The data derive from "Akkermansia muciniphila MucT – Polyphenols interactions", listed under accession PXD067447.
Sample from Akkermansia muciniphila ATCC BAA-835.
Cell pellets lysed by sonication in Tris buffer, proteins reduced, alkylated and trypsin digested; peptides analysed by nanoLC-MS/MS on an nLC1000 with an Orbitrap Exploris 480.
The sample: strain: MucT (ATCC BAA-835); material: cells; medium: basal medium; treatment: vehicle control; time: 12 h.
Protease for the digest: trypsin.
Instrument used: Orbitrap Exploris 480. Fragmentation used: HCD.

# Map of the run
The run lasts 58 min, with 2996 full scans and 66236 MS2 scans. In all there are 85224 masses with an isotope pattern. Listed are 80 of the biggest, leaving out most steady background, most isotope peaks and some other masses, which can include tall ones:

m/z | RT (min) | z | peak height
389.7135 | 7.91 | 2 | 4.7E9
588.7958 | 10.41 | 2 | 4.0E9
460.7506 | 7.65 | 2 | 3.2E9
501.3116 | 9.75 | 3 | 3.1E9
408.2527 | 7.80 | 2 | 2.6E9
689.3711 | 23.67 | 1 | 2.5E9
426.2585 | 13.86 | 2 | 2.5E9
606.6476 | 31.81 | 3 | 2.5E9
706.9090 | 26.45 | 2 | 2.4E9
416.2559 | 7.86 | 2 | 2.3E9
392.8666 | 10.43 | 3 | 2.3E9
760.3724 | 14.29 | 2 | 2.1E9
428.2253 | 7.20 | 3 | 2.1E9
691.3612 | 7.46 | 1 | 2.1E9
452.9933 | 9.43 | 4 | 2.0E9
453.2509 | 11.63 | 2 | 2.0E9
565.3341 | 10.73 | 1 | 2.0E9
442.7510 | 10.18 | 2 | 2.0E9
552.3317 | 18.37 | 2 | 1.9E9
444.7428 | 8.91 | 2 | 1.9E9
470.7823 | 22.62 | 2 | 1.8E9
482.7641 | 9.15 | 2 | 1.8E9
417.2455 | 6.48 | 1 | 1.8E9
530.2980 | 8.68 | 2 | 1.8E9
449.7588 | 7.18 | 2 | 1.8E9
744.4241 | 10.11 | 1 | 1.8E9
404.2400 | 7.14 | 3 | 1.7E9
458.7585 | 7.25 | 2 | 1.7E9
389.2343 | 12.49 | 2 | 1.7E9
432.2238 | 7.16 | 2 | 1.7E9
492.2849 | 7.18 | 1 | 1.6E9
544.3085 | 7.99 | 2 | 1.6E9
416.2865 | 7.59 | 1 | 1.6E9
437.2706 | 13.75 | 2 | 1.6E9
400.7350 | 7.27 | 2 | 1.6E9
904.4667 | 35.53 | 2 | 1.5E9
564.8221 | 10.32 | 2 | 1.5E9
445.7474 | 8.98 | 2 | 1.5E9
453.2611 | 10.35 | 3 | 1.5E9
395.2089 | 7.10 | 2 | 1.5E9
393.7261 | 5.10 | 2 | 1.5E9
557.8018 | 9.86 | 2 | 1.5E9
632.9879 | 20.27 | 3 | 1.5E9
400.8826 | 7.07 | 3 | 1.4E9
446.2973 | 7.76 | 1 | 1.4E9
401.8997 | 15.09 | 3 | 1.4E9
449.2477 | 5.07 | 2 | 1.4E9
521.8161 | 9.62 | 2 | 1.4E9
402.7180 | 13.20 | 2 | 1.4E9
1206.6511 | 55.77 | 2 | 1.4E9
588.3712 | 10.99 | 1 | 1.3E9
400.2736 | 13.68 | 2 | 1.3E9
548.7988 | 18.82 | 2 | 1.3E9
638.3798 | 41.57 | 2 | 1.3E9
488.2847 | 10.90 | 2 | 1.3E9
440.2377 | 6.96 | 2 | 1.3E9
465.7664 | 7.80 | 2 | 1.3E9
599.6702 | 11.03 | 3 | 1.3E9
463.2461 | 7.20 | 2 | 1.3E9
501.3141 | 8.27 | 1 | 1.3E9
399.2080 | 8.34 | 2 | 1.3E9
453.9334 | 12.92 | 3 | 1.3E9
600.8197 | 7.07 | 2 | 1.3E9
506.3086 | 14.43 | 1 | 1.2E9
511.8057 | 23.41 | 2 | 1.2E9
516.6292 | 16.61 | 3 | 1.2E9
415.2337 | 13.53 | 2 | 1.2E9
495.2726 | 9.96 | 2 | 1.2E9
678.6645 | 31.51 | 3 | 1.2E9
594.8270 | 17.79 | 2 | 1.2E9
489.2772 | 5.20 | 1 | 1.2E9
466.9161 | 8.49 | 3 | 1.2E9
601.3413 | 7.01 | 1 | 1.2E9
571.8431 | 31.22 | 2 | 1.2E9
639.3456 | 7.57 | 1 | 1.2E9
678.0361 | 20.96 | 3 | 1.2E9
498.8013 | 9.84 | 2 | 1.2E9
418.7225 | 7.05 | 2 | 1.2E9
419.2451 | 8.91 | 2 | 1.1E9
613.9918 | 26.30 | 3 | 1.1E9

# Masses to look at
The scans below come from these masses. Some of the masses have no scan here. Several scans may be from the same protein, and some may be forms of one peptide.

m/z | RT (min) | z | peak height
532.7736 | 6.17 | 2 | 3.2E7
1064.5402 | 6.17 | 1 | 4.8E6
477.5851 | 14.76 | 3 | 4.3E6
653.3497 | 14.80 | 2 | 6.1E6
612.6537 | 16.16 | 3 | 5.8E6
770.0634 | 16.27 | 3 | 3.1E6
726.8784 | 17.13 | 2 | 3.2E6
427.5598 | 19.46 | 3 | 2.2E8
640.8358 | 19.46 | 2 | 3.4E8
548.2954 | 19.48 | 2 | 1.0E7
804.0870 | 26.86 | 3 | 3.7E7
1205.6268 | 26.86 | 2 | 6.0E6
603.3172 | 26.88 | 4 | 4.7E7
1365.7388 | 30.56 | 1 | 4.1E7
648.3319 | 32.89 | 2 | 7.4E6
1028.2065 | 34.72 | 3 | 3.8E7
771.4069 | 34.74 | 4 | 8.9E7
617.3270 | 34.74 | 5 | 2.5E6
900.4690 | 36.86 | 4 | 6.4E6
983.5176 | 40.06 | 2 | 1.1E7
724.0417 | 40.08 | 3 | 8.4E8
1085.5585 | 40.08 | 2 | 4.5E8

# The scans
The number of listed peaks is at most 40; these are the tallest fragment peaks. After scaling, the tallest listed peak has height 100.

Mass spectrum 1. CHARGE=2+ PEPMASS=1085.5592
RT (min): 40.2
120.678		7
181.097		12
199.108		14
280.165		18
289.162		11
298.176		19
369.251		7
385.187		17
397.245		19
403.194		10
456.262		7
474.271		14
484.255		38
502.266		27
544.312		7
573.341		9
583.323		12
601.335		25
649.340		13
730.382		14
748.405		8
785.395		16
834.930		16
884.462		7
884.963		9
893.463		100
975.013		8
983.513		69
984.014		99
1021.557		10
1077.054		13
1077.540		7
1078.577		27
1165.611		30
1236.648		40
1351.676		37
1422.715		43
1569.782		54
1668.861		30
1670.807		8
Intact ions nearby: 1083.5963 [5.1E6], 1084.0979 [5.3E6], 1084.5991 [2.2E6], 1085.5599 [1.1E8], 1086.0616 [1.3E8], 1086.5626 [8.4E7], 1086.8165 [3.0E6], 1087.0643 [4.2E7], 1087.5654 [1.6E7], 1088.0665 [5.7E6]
Rank 1: GFPTVVFADASGKPFGGFVGGR
Confidence: 99%
Protein: Thioredoxin domain (Amuc_0147, B2ULU7)
Fragment ions: 289.162 y3+, 649.340 y7+, 893.463 y9+, 1021.557 y10+, 1078.577 y11+, 1165.611 y12+, 1236.648 y13+, 1351.676 y14+, 1422.715 y15+, 1569.782 y16+, 785.395 y16++, 1668.861 y17+, 834.930 y17++, 884.462 y18++, 983.513 y20++, 403.194 b4+, 502.266 b5+, 601.335 b6+, 748.405 b7+, 385.187 b4-H2O+, 484.255 b5-H2O+, 583.323 b6-H2O+, 474.271 a5+, 573.341 a6+, 1077.054 parent-NH3++, 181.097 internal PT-H2O, 199.108 internal PT, 280.165 internal PTV-H2O, 298.176 internal PTV, 397.245 internal PTVV, 544.312 internal PTVVF, 884.963 y18++ isotope, 984.014 y20++ isotope

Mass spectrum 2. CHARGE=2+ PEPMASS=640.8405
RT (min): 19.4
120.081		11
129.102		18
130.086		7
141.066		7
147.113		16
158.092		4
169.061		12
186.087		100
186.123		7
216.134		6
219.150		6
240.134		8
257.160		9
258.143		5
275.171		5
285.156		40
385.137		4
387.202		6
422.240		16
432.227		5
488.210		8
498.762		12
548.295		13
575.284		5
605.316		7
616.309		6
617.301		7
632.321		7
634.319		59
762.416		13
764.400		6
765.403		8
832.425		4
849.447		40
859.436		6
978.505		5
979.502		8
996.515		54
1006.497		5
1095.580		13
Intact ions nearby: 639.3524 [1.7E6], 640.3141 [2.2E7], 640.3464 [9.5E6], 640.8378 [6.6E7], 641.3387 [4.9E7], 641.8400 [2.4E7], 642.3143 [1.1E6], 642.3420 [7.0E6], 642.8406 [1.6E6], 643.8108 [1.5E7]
Rank 1: ANVFSKPDFQK
Confidence: 90%
Protein: Thioredoxin domain (Amuc_0147, B2ULU7)
Fragment ions: 147.113 y1+, 275.171 y2+, 422.240 y3+, 634.319 y5+, 762.416 y6+, 849.447 y7+, 996.515 y8+, 498.762 y8++, 1095.580 y9+, 548.295 y9++, 605.316 y10++, 186.087 b2+, 285.156 b3+, 432.227 b4+, 859.436 b8+, 1006.497 b9+, 129.102 y1-H2O+, 130.086 y1-NH3+, 258.143 y2-NH3+, 616.309 y5-H2O+, 832.425 y7-NH3+, 978.505 y8-H2O+, 169.061 b2-NH3+, 158.092 a2+, 257.160 a3+, 632.321 parent-NH3++, 216.134 internal SK, 120.081 immonium F

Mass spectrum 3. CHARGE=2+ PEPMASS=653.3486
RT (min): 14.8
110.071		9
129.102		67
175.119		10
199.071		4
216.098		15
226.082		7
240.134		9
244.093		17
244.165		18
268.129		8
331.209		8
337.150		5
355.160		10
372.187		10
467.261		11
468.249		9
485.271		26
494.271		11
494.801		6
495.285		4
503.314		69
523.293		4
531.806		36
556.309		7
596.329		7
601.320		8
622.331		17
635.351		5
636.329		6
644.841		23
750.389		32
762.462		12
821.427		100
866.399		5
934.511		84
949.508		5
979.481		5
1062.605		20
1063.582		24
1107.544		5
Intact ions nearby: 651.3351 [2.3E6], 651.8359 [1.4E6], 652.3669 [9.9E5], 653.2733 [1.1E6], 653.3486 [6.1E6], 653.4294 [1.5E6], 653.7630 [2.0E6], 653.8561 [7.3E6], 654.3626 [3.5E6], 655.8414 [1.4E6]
Rank 1: NEKLAQQYGVR
Confidence: 99%
Protein: Thioredoxin domain (Amuc_0147, B2ULU7)
Fragment ions: 175.119 y1+, 331.209 y3+, 494.271 y4+, 622.331 y5+, 750.389 y6+, 821.427 y7+, 934.511 y8+, 1062.605 y9+, 531.806 y9++, 596.329 y10++, 244.093 b2+, 372.187 b3+, 485.271 b4+, 556.309 b5+, 523.293 y9-NH3++, 226.082 b2-H2O+, 355.160 b3-NH3+, 467.261 b4-H2O+, 468.249 b4-NH3+, 216.098 a2+, 644.841 parent-NH3++

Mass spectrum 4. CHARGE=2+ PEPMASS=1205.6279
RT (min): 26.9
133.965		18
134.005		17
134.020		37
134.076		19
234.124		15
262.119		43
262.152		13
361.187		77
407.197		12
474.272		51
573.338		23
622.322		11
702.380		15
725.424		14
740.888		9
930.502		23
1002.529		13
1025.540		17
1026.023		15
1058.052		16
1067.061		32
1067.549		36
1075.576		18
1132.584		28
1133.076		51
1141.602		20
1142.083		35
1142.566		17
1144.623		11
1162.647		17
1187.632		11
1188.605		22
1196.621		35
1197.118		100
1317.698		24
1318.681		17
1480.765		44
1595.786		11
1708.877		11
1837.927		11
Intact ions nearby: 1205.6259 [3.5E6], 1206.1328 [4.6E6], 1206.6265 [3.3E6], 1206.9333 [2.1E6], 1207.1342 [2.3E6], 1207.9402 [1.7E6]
Rank 1: NFVLVELDYPRGKEQSKEMK
Confidence: 99%
Protein: Thioredoxin domain (Amuc_0147, B2ULU7)
Fragment ions: 407.197 y3+, 622.322 y5+, 1317.698 y11+, 1480.765 y12+, 740.888 y12++, 1595.786 y13+, 1708.877 y14+, 1837.927 y15+, 1025.540 y17++, 262.119 b2+, 361.187 b3+, 474.272 b4+, 573.338 b5+, 702.380 b6+, 930.502 b8+, 1002.529 b17++, 1067.061 b18++, 1132.584 b19++, 1058.052 b18-H2O++, 234.124 a2+, 1196.621 parent-H2O++, 1197.118 parent-NH3++

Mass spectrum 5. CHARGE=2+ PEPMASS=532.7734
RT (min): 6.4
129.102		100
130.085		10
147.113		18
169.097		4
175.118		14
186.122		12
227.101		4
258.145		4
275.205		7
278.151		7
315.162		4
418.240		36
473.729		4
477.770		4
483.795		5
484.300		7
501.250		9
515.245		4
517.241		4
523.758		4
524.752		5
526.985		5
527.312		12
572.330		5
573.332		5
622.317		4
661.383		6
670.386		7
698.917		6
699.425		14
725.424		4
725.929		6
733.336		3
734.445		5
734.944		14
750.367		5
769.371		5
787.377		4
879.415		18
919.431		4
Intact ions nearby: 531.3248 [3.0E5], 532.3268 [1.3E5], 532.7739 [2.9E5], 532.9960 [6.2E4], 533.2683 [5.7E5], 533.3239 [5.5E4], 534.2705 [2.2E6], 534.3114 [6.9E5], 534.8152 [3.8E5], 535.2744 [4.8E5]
Rank 1: GKEQSKEMK
Confidence: 99%
Protein: Thioredoxin domain (Amuc_0147, B2ULU7)
Fragment ions: 147.113 y1+, 278.151 y2+, 622.317 y5+, 750.367 y6+, 879.415 y7+, 186.122 b2+, 315.162 b3+, 787.377 b7+, 129.102 y1-H2O+, 130.085 y1-NH3+, 169.097 b2-NH3+, 769.371 b7-H2O+, 523.758 parent-H2O++

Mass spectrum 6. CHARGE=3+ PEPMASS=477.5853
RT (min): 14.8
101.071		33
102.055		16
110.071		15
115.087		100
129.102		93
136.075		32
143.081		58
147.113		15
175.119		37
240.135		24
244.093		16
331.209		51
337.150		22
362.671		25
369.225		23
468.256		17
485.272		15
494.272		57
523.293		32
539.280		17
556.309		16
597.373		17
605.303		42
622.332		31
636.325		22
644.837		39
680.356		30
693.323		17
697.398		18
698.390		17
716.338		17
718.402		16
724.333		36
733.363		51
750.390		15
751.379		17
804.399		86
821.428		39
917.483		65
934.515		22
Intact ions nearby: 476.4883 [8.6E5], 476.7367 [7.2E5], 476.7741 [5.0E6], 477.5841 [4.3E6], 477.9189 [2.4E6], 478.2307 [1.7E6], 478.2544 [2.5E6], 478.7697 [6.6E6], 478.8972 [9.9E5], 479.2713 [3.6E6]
Rank 1: none found

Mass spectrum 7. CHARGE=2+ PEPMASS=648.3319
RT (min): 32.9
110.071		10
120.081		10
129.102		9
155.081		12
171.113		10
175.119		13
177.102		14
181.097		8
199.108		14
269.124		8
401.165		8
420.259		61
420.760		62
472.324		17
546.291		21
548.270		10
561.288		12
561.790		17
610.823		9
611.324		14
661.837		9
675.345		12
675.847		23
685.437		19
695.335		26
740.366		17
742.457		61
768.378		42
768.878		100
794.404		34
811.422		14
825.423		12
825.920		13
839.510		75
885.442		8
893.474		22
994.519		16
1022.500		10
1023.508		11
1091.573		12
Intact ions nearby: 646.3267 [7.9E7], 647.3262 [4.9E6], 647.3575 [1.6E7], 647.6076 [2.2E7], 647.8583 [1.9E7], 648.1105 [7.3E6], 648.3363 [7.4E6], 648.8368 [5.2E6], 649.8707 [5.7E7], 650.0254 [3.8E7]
Relative to scan 1, this peptide measures about 874.45 Da lighter. Shifted by that mass, divided by the ion's charge: that scan's y15+ to 548.270 (y6+ here), y16+ to 695.335 (y7+ here), y17+ to 794.404 (y8+ here), y20++ to 546.291 (y11++ here).
Rank 1: GFPTVVFADASGK
Confidence: 90%
Protein: Thioredoxin domain (Amuc_0147, B2ULU7)
Fragment ions: 548.270 y6+, 695.335 y7+, 794.404 y8+, 893.474 y9+, 994.519 y10+, 1091.573 y11+, 546.291 y11++, 129.102 y1-H2O+, 610.823 y12-H2O++, 177.102 a2+, 120.081 immonium F

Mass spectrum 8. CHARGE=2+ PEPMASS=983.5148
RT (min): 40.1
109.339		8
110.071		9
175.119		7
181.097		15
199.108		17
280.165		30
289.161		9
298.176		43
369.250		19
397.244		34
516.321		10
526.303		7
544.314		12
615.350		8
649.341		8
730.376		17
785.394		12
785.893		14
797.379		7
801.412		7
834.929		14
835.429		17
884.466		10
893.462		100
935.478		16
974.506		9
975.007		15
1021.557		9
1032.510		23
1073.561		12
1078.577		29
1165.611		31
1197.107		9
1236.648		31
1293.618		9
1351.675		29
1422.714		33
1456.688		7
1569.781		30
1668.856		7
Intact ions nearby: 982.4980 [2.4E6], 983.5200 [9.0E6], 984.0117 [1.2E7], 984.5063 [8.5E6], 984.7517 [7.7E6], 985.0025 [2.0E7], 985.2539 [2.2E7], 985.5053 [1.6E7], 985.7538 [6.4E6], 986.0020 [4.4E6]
Relative to scan 1, this peptide measures about 204.09 Da lighter. The two peak together, so the shorter may have broken off the longer in the ion source. The peaks in common include that scan's y13+, y14+, y15+, y16+, y16++, y17+, y17++ and y18++. Shifted by that mass: that scan's b4+ to 199.108 (b2+ here), b5+ to 298.176 (b3+ here), b6+ to 397.244 (b4+ here), b7+ to 544.314 (b5+ here).
Rank 1: PTVVFADASGKPFGGFVGGR
Confidence: 99%
Protein: Thioredoxin domain (Amuc_0147, B2ULU7)
Fragment ions: 175.119 y1+, 289.161 y3+, 649.341 y7+, 893.462 y9+, 1021.557 y10+, 1078.577 y11+, 1165.611 y12+, 1236.648 y13+, 1351.675 y14+, 1422.714 y15+, 1569.781 y16+, 785.394 y16++, 1668.856 y17+, 834.929 y17++, 884.466 y18++, 199.108 b2+, 298.176 b3+, 397.244 b4+, 544.314 b5+, 615.350 b6+, 730.376 b7+, 801.412 b8+, 1073.561 b11+, 181.097 b2-H2O+, 280.165 b3-H2O+, 526.303 b5-H2O+, 369.250 a4+, 516.321 a5+, 974.506 parent-H2O++, 975.007 parent-NH3++, 785.893 y16++ isotope, 835.429 y17++ isotope

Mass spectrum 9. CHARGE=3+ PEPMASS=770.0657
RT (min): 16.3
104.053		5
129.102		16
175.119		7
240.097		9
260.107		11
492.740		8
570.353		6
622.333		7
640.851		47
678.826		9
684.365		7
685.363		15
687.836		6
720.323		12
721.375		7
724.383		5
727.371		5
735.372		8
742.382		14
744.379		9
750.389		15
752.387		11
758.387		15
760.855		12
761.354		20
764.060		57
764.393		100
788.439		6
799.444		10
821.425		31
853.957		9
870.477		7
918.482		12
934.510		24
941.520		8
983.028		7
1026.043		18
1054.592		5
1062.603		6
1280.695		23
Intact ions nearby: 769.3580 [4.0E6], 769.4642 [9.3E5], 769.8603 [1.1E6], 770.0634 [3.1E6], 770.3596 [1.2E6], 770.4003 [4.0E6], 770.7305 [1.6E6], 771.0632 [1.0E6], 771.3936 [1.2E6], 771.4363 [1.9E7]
Compared with scan 3, this peptide measures about 1002.49 Da heavier. Shared peaks include that scan's y1+, y5+, y6+, y7+, y8+ and y9+.
Rank 1: EQSKEMKAANEKLAQQYGVR
Confidence: 99%
Protein: Thioredoxin domain (Amuc_0147, B2ULU7)
Fragment ions: 175.119 y1+, 622.333 y5+, 750.389 y6+, 821.425 y7+, 934.510 y8+, 1062.603 y9+, 724.383 y13++, 788.439 y14++, 853.957 y15++, 918.482 y16++, 1026.043 y18++, 684.365 y18+++, 687.836 b12++, 744.379 b13++, 240.097 b2-H2O+, 678.826 b12-H2O++, 735.372 b13-H2O++, 764.060 parent-H2O+++, 764.393 parent-NH3+++, 104.053 immonium M
Looks chimeric with: MQPELAAPVRDGQK, 2+, precursor 770.40. Ions: 260.107 b2+, 799.444 y7+, 870.477 y8+, 941.520 y9+, 1280.695 y12+

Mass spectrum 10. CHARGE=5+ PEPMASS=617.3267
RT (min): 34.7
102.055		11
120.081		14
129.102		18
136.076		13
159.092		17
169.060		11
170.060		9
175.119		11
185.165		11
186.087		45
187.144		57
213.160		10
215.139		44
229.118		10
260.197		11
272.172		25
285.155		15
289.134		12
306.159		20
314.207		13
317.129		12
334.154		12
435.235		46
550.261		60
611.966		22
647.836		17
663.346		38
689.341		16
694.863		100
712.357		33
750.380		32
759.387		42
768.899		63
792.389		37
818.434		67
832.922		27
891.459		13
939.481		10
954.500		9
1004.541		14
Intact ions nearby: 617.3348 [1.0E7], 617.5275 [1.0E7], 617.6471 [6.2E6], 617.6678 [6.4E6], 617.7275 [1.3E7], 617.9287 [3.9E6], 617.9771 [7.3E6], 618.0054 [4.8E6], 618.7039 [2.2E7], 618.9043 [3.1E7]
Rank 1: ANVFSKPDFQKEAQKNFVLVELDYPR
Confidence: 90%
Protein: Thioredoxin domain (Amuc_0147, B2ULU7)
Fragment ions: 175.119 y1+, 272.172 y2+, 435.235 y3+, 550.261 y4+, 663.346 y5+, 792.389 y6+, 891.459 y7+, 1004.541 y8+, 186.087 b2+, 285.155 b3+, 169.060 b2-NH3+, 102.055 immonium E, 120.081 immonium F, 136.076 immonium Y

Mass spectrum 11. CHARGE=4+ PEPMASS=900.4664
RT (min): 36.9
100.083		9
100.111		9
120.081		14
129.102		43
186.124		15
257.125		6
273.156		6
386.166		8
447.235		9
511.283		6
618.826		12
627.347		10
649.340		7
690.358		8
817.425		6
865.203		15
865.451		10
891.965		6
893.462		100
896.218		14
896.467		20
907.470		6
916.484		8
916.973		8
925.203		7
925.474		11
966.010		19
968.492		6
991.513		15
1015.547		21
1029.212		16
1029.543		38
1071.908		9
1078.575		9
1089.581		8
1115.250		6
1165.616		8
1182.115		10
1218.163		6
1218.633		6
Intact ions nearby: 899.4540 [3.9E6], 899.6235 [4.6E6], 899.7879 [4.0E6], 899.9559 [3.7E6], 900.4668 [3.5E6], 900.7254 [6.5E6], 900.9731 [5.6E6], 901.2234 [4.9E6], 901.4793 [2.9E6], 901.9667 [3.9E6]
Compared with scan 1, this peptide measures about 1428.73 Da heavier. Shared peaks include scan 1's y7+, y9+, y11+ and y12+.
Rank 1: AANEKLAQQYGVRGFPTVVFADASGKPFGGFVGGR
Confidence: 90%
Protein: Thioredoxin domain (Amuc_0147, B2ULU7)
Fragment ions: 649.340 y7+, 893.462 y9+, 447.235 y9++, 511.283 y10++, 1078.575 y11+, 1165.616 y12+, 618.826 y13++, 991.513 y29+++, 1029.212 y30+++, 1071.908 y31+++, 257.125 b3+, 386.166 b4+, 627.347 b6+, 817.425 b15++, 916.484 b17++, 966.010 b18++, 1015.547 b19++, 1182.115 b22++, 1218.633 y13-H2O+, 907.470 b17-H2O++, 896.218 parent-NH3++++, 186.124 internal GK, 273.156 internal SGK, 120.081 immonium F, 896.467 parent-NH3++++ isotope, 1029.543 y30+++ isotope

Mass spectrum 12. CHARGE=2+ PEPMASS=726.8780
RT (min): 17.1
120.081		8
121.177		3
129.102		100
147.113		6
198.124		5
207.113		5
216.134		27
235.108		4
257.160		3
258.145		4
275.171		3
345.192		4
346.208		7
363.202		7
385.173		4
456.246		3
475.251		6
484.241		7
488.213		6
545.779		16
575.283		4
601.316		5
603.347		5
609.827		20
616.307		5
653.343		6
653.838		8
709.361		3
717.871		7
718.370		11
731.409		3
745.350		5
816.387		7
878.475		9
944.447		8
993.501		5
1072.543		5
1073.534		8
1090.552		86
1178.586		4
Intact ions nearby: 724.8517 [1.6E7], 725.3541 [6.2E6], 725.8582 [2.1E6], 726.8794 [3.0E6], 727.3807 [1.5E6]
Rank 1: FSKPDFQKEAQK
Confidence: 99%
Protein: Thioredoxin domain (Amuc_0147, B2ULU7)
Fragment ions: 147.113 y1+, 275.171 y2+, 346.208 y3+, 475.251 y4+, 603.347 y5+, 731.409 y6+, 878.475 y7+, 993.501 y8+, 1090.552 y9+, 545.779 y9++, 609.827 y10++, 653.343 y11++, 235.108 b2+, 363.202 b3+, 575.283 b5+, 1178.586 b10+, 129.102 y1-H2O+, 257.160 y2-H2O+, 258.145 y2-NH3+, 1072.543 y9-H2O+, 1073.534 y9-NH3+, 601.316 y10-NH3++, 345.192 b3-H2O+, 207.113 a2+, 717.871 parent-H2O++, 718.370 parent-NH3++, 198.124 internal SK-H2O, 216.134 internal SK, 488.213 internal PDFQ, 616.307 internal PDFQK, 745.350 internal PDFQKE, 120.081 immonium F

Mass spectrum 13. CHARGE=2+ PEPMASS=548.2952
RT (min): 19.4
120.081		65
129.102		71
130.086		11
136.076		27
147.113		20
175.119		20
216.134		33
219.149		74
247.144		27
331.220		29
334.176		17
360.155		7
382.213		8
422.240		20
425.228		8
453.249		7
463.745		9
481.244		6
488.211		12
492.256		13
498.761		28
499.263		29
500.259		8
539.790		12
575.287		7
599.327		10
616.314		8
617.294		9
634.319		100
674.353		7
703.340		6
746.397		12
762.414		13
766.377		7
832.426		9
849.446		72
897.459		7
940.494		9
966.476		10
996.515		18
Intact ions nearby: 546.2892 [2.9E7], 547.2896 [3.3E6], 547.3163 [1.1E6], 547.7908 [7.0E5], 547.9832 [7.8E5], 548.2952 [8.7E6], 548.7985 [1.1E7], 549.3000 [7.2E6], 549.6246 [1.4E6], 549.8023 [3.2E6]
Relative to scan 2, this peptide measures about 185.09 Da lighter. The two peak together, so the shorter may have broken off the longer in the ion source. Recurring here: that scan's y1+, y3+, y5+, y6+, y7+, y8+ and y8++. Shifted by that mass: that scan's b4+ to 247.144 (b2+ here), b8+ to 674.353 (b6+ here).
Rank 1: VFSKPDFQK
Confidence: 99%
Protein: Thioredoxin domain (Amuc_0147, B2ULU7)
Fragment ions: 147.113 y1+, 422.240 y3+, 634.319 y5+, 762.414 y6+, 849.446 y7+, 425.228 y7++, 996.515 y8+, 498.761 y8++, 247.144 b2+, 334.176 b3+, 674.353 b6+, 129.102 y1-H2O+, 130.086 y1-NH3+, 616.314 y5-H2O+, 617.294 y5-NH3+, 832.426 y7-NH3+, 219.149 a2+, 216.134 internal SK, 360.155 internal PDF, 488.211 internal PDFQ, 120.081 immonium F, 499.263 y8++ isotope

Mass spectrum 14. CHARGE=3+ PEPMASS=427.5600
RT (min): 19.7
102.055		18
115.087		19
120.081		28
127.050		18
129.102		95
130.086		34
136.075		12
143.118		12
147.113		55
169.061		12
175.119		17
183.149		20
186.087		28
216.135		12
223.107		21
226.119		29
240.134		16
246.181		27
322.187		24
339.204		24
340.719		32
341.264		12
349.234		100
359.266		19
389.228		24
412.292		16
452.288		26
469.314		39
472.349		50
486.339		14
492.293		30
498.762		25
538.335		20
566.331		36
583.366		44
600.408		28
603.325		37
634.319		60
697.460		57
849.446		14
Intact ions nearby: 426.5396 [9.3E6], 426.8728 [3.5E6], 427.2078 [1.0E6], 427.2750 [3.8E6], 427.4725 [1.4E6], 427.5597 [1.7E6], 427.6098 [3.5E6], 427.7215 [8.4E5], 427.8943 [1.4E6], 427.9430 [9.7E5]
Same neutral mass as scan 2, in a different charge state and at about the same time. Shared peaks include scan 2's b2+, y1+, y5+, y7+ and y8++.
Rank 1: ANVFSKPDFQK
Confidence: 99%
Protein: Thioredoxin domain (Amuc_0147, B2ULU7)
Fragment ions: 147.113 y1+, 634.319 y5+, 849.446 y7+, 498.762 y8++, 186.087 b2+, 129.102 y1-H2O+, 130.086 y1-NH3+, 169.061 b2-NH3+, 120.081 immonium F
Looks chimeric with: KVIAGNPQLLVK, 3+, precursor 427.28. Ions: 246.181 y2+, 359.266 y3+, 412.292 b4+, 469.314 b5+, 472.349 y4+, 600.408 y5+, 697.460 y6+

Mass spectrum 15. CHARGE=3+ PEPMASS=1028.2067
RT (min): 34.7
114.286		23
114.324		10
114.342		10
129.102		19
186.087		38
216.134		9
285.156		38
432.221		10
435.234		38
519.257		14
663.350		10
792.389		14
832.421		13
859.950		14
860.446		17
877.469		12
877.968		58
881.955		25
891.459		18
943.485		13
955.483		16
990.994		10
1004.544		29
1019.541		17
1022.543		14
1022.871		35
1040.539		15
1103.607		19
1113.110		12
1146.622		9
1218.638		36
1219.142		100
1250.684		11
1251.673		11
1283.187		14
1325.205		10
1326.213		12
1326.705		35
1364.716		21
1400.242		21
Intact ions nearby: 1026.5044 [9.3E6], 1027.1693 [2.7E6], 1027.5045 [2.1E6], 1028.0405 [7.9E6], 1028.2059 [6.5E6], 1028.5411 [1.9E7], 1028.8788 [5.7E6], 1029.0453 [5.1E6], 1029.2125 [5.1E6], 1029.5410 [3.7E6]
Same neutral mass as scan 10, in a different charge state and at about the same time. Recurring here: that scan's b2+, b3+, y3+, y5+, y6+, y7+ and y8+.
Rank 1: ANVFSKPDFQKEAQKNFVLVELDYPR
Confidence: 99%
Protein: Thioredoxin domain (Amuc_0147, B2ULU7)
Fragment ions: 435.234 y3+, 663.350 y5+, 792.389 y6+, 891.459 y7+, 1004.544 y8+, 1103.607 y9+, 1250.684 y10+, 1364.716 y11+, 1218.638 y20++, 1326.213 y22++, 186.087 b2+, 285.156 b3+, 432.221 b4+, 519.257 b5+, 859.950 b15++, 1022.543 parent-NH3+++, 860.446 b15++ isotope, 1022.871 parent-NH3+++ isotope, 1219.142 y20++ isotope, 1326.705 y22++ isotope

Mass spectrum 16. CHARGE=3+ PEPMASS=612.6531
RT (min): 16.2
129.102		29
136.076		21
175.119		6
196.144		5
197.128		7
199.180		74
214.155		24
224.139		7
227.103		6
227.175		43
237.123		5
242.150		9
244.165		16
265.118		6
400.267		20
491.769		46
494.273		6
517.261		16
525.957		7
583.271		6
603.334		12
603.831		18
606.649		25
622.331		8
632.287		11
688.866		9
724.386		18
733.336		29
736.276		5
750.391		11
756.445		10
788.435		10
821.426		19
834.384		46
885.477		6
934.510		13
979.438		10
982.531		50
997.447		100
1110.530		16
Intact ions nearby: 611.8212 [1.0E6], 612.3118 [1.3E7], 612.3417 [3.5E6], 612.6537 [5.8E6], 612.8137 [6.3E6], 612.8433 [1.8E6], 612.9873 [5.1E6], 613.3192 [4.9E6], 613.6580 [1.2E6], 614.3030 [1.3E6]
Compared with scan 9, this peptide measures about 472.24 Da lighter. Recurring here: scan 9's y1+, y5+, y6+, y7+, y8+, y13++ and y14++.
Rank 1: EMKAANEKLAQQYGVR
Confidence: 99%
Protein: Thioredoxin domain (Amuc_0147, B2ULU7)
Fragment ions: 175.119 y1+, 494.273 y4+, 622.331 y5+, 750.391 y6+, 821.426 y7+, 934.510 y8+, 688.866 y12++, 724.386 y13++, 788.435 y14++, 525.957 y14+++, 606.649 parent-H2O+++, 136.076 immonium Y
Looks chimeric with: ILYTTDGSEPK, 2+, precursor 612.31. Ions: 227.175 b2+, 244.165 y2+, 517.261 y5+, 632.287 y6+, 733.336 y7+, 834.384 y8+, 997.447 y9+, 1110.530 y10+

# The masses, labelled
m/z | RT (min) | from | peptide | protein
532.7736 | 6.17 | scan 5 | GKEQSKEMK | Thioredoxin domain (B2ULU7)
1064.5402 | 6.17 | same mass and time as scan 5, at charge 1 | GKEQSKEMK | Thioredoxin domain (B2ULU7)
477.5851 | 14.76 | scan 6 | unlabelled | -
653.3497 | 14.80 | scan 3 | NEKLAQQYGVR | Thioredoxin domain (B2ULU7)
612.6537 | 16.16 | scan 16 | EMKAANEKLAQQYGVR | Thioredoxin domain (B2ULU7)
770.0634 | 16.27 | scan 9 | EQSKEMKAANEKLAQQYGVR | Thioredoxin domain (B2ULU7)
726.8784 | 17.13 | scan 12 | FSKPDFQKEAQK | Thioredoxin domain (B2ULU7)
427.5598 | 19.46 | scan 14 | ANVFSKPDFQK | Thioredoxin domain (B2ULU7)
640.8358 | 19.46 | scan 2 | ANVFSKPDFQK | Thioredoxin domain (B2ULU7)
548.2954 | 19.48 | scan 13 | VFSKPDFQK | Thioredoxin domain (B2ULU7)
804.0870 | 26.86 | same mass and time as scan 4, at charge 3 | NFVLVELDYPRGKEQSKEMK | Thioredoxin domain (B2ULU7)
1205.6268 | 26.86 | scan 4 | NFVLVELDYPRGKEQSKEMK | Thioredoxin domain (B2ULU7)
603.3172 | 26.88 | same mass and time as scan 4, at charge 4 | NFVLVELDYPRGKEQSKEMK | Thioredoxin domain (B2ULU7)
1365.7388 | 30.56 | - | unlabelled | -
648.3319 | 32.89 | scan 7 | GFPTVVFADASGK | Thioredoxin domain (B2ULU7)
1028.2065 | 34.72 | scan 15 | ANVFSKPDFQKEAQKNFVLVELDYPR | Thioredoxin domain (B2ULU7)
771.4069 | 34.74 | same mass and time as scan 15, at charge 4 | ANVFSKPDFQKEAQKNFVLVELDYPR | Thioredoxin domain (B2ULU7)
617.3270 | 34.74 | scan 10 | ANVFSKPDFQKEAQKNFVLVELDYPR | Thioredoxin domain (B2ULU7)
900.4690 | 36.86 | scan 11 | AANEKLAQQYGVRGFPTVVFADASGKPFGGFVGGR | Thioredoxin domain (B2ULU7)
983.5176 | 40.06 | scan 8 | PTVVFADASGKPFGGFVGGR | Thioredoxin domain (B2ULU7)
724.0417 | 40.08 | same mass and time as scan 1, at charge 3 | GFPTVVFADASGKPFGGFVGGR | Thioredoxin domain (B2ULU7)
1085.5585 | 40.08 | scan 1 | GFPTVVFADASGKPFGGFVGGR | Thioredoxin domain (B2ULU7)

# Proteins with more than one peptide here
- Scans 1, 2, 3, 4, 5, 7, 8, 9, 10, 11, 12, 13, 14, 15 and 16: 13 peptides of Thioredoxin domain (Amuc_0147, B2ULU7). These scans cover residues 59-128 of its 321 residues.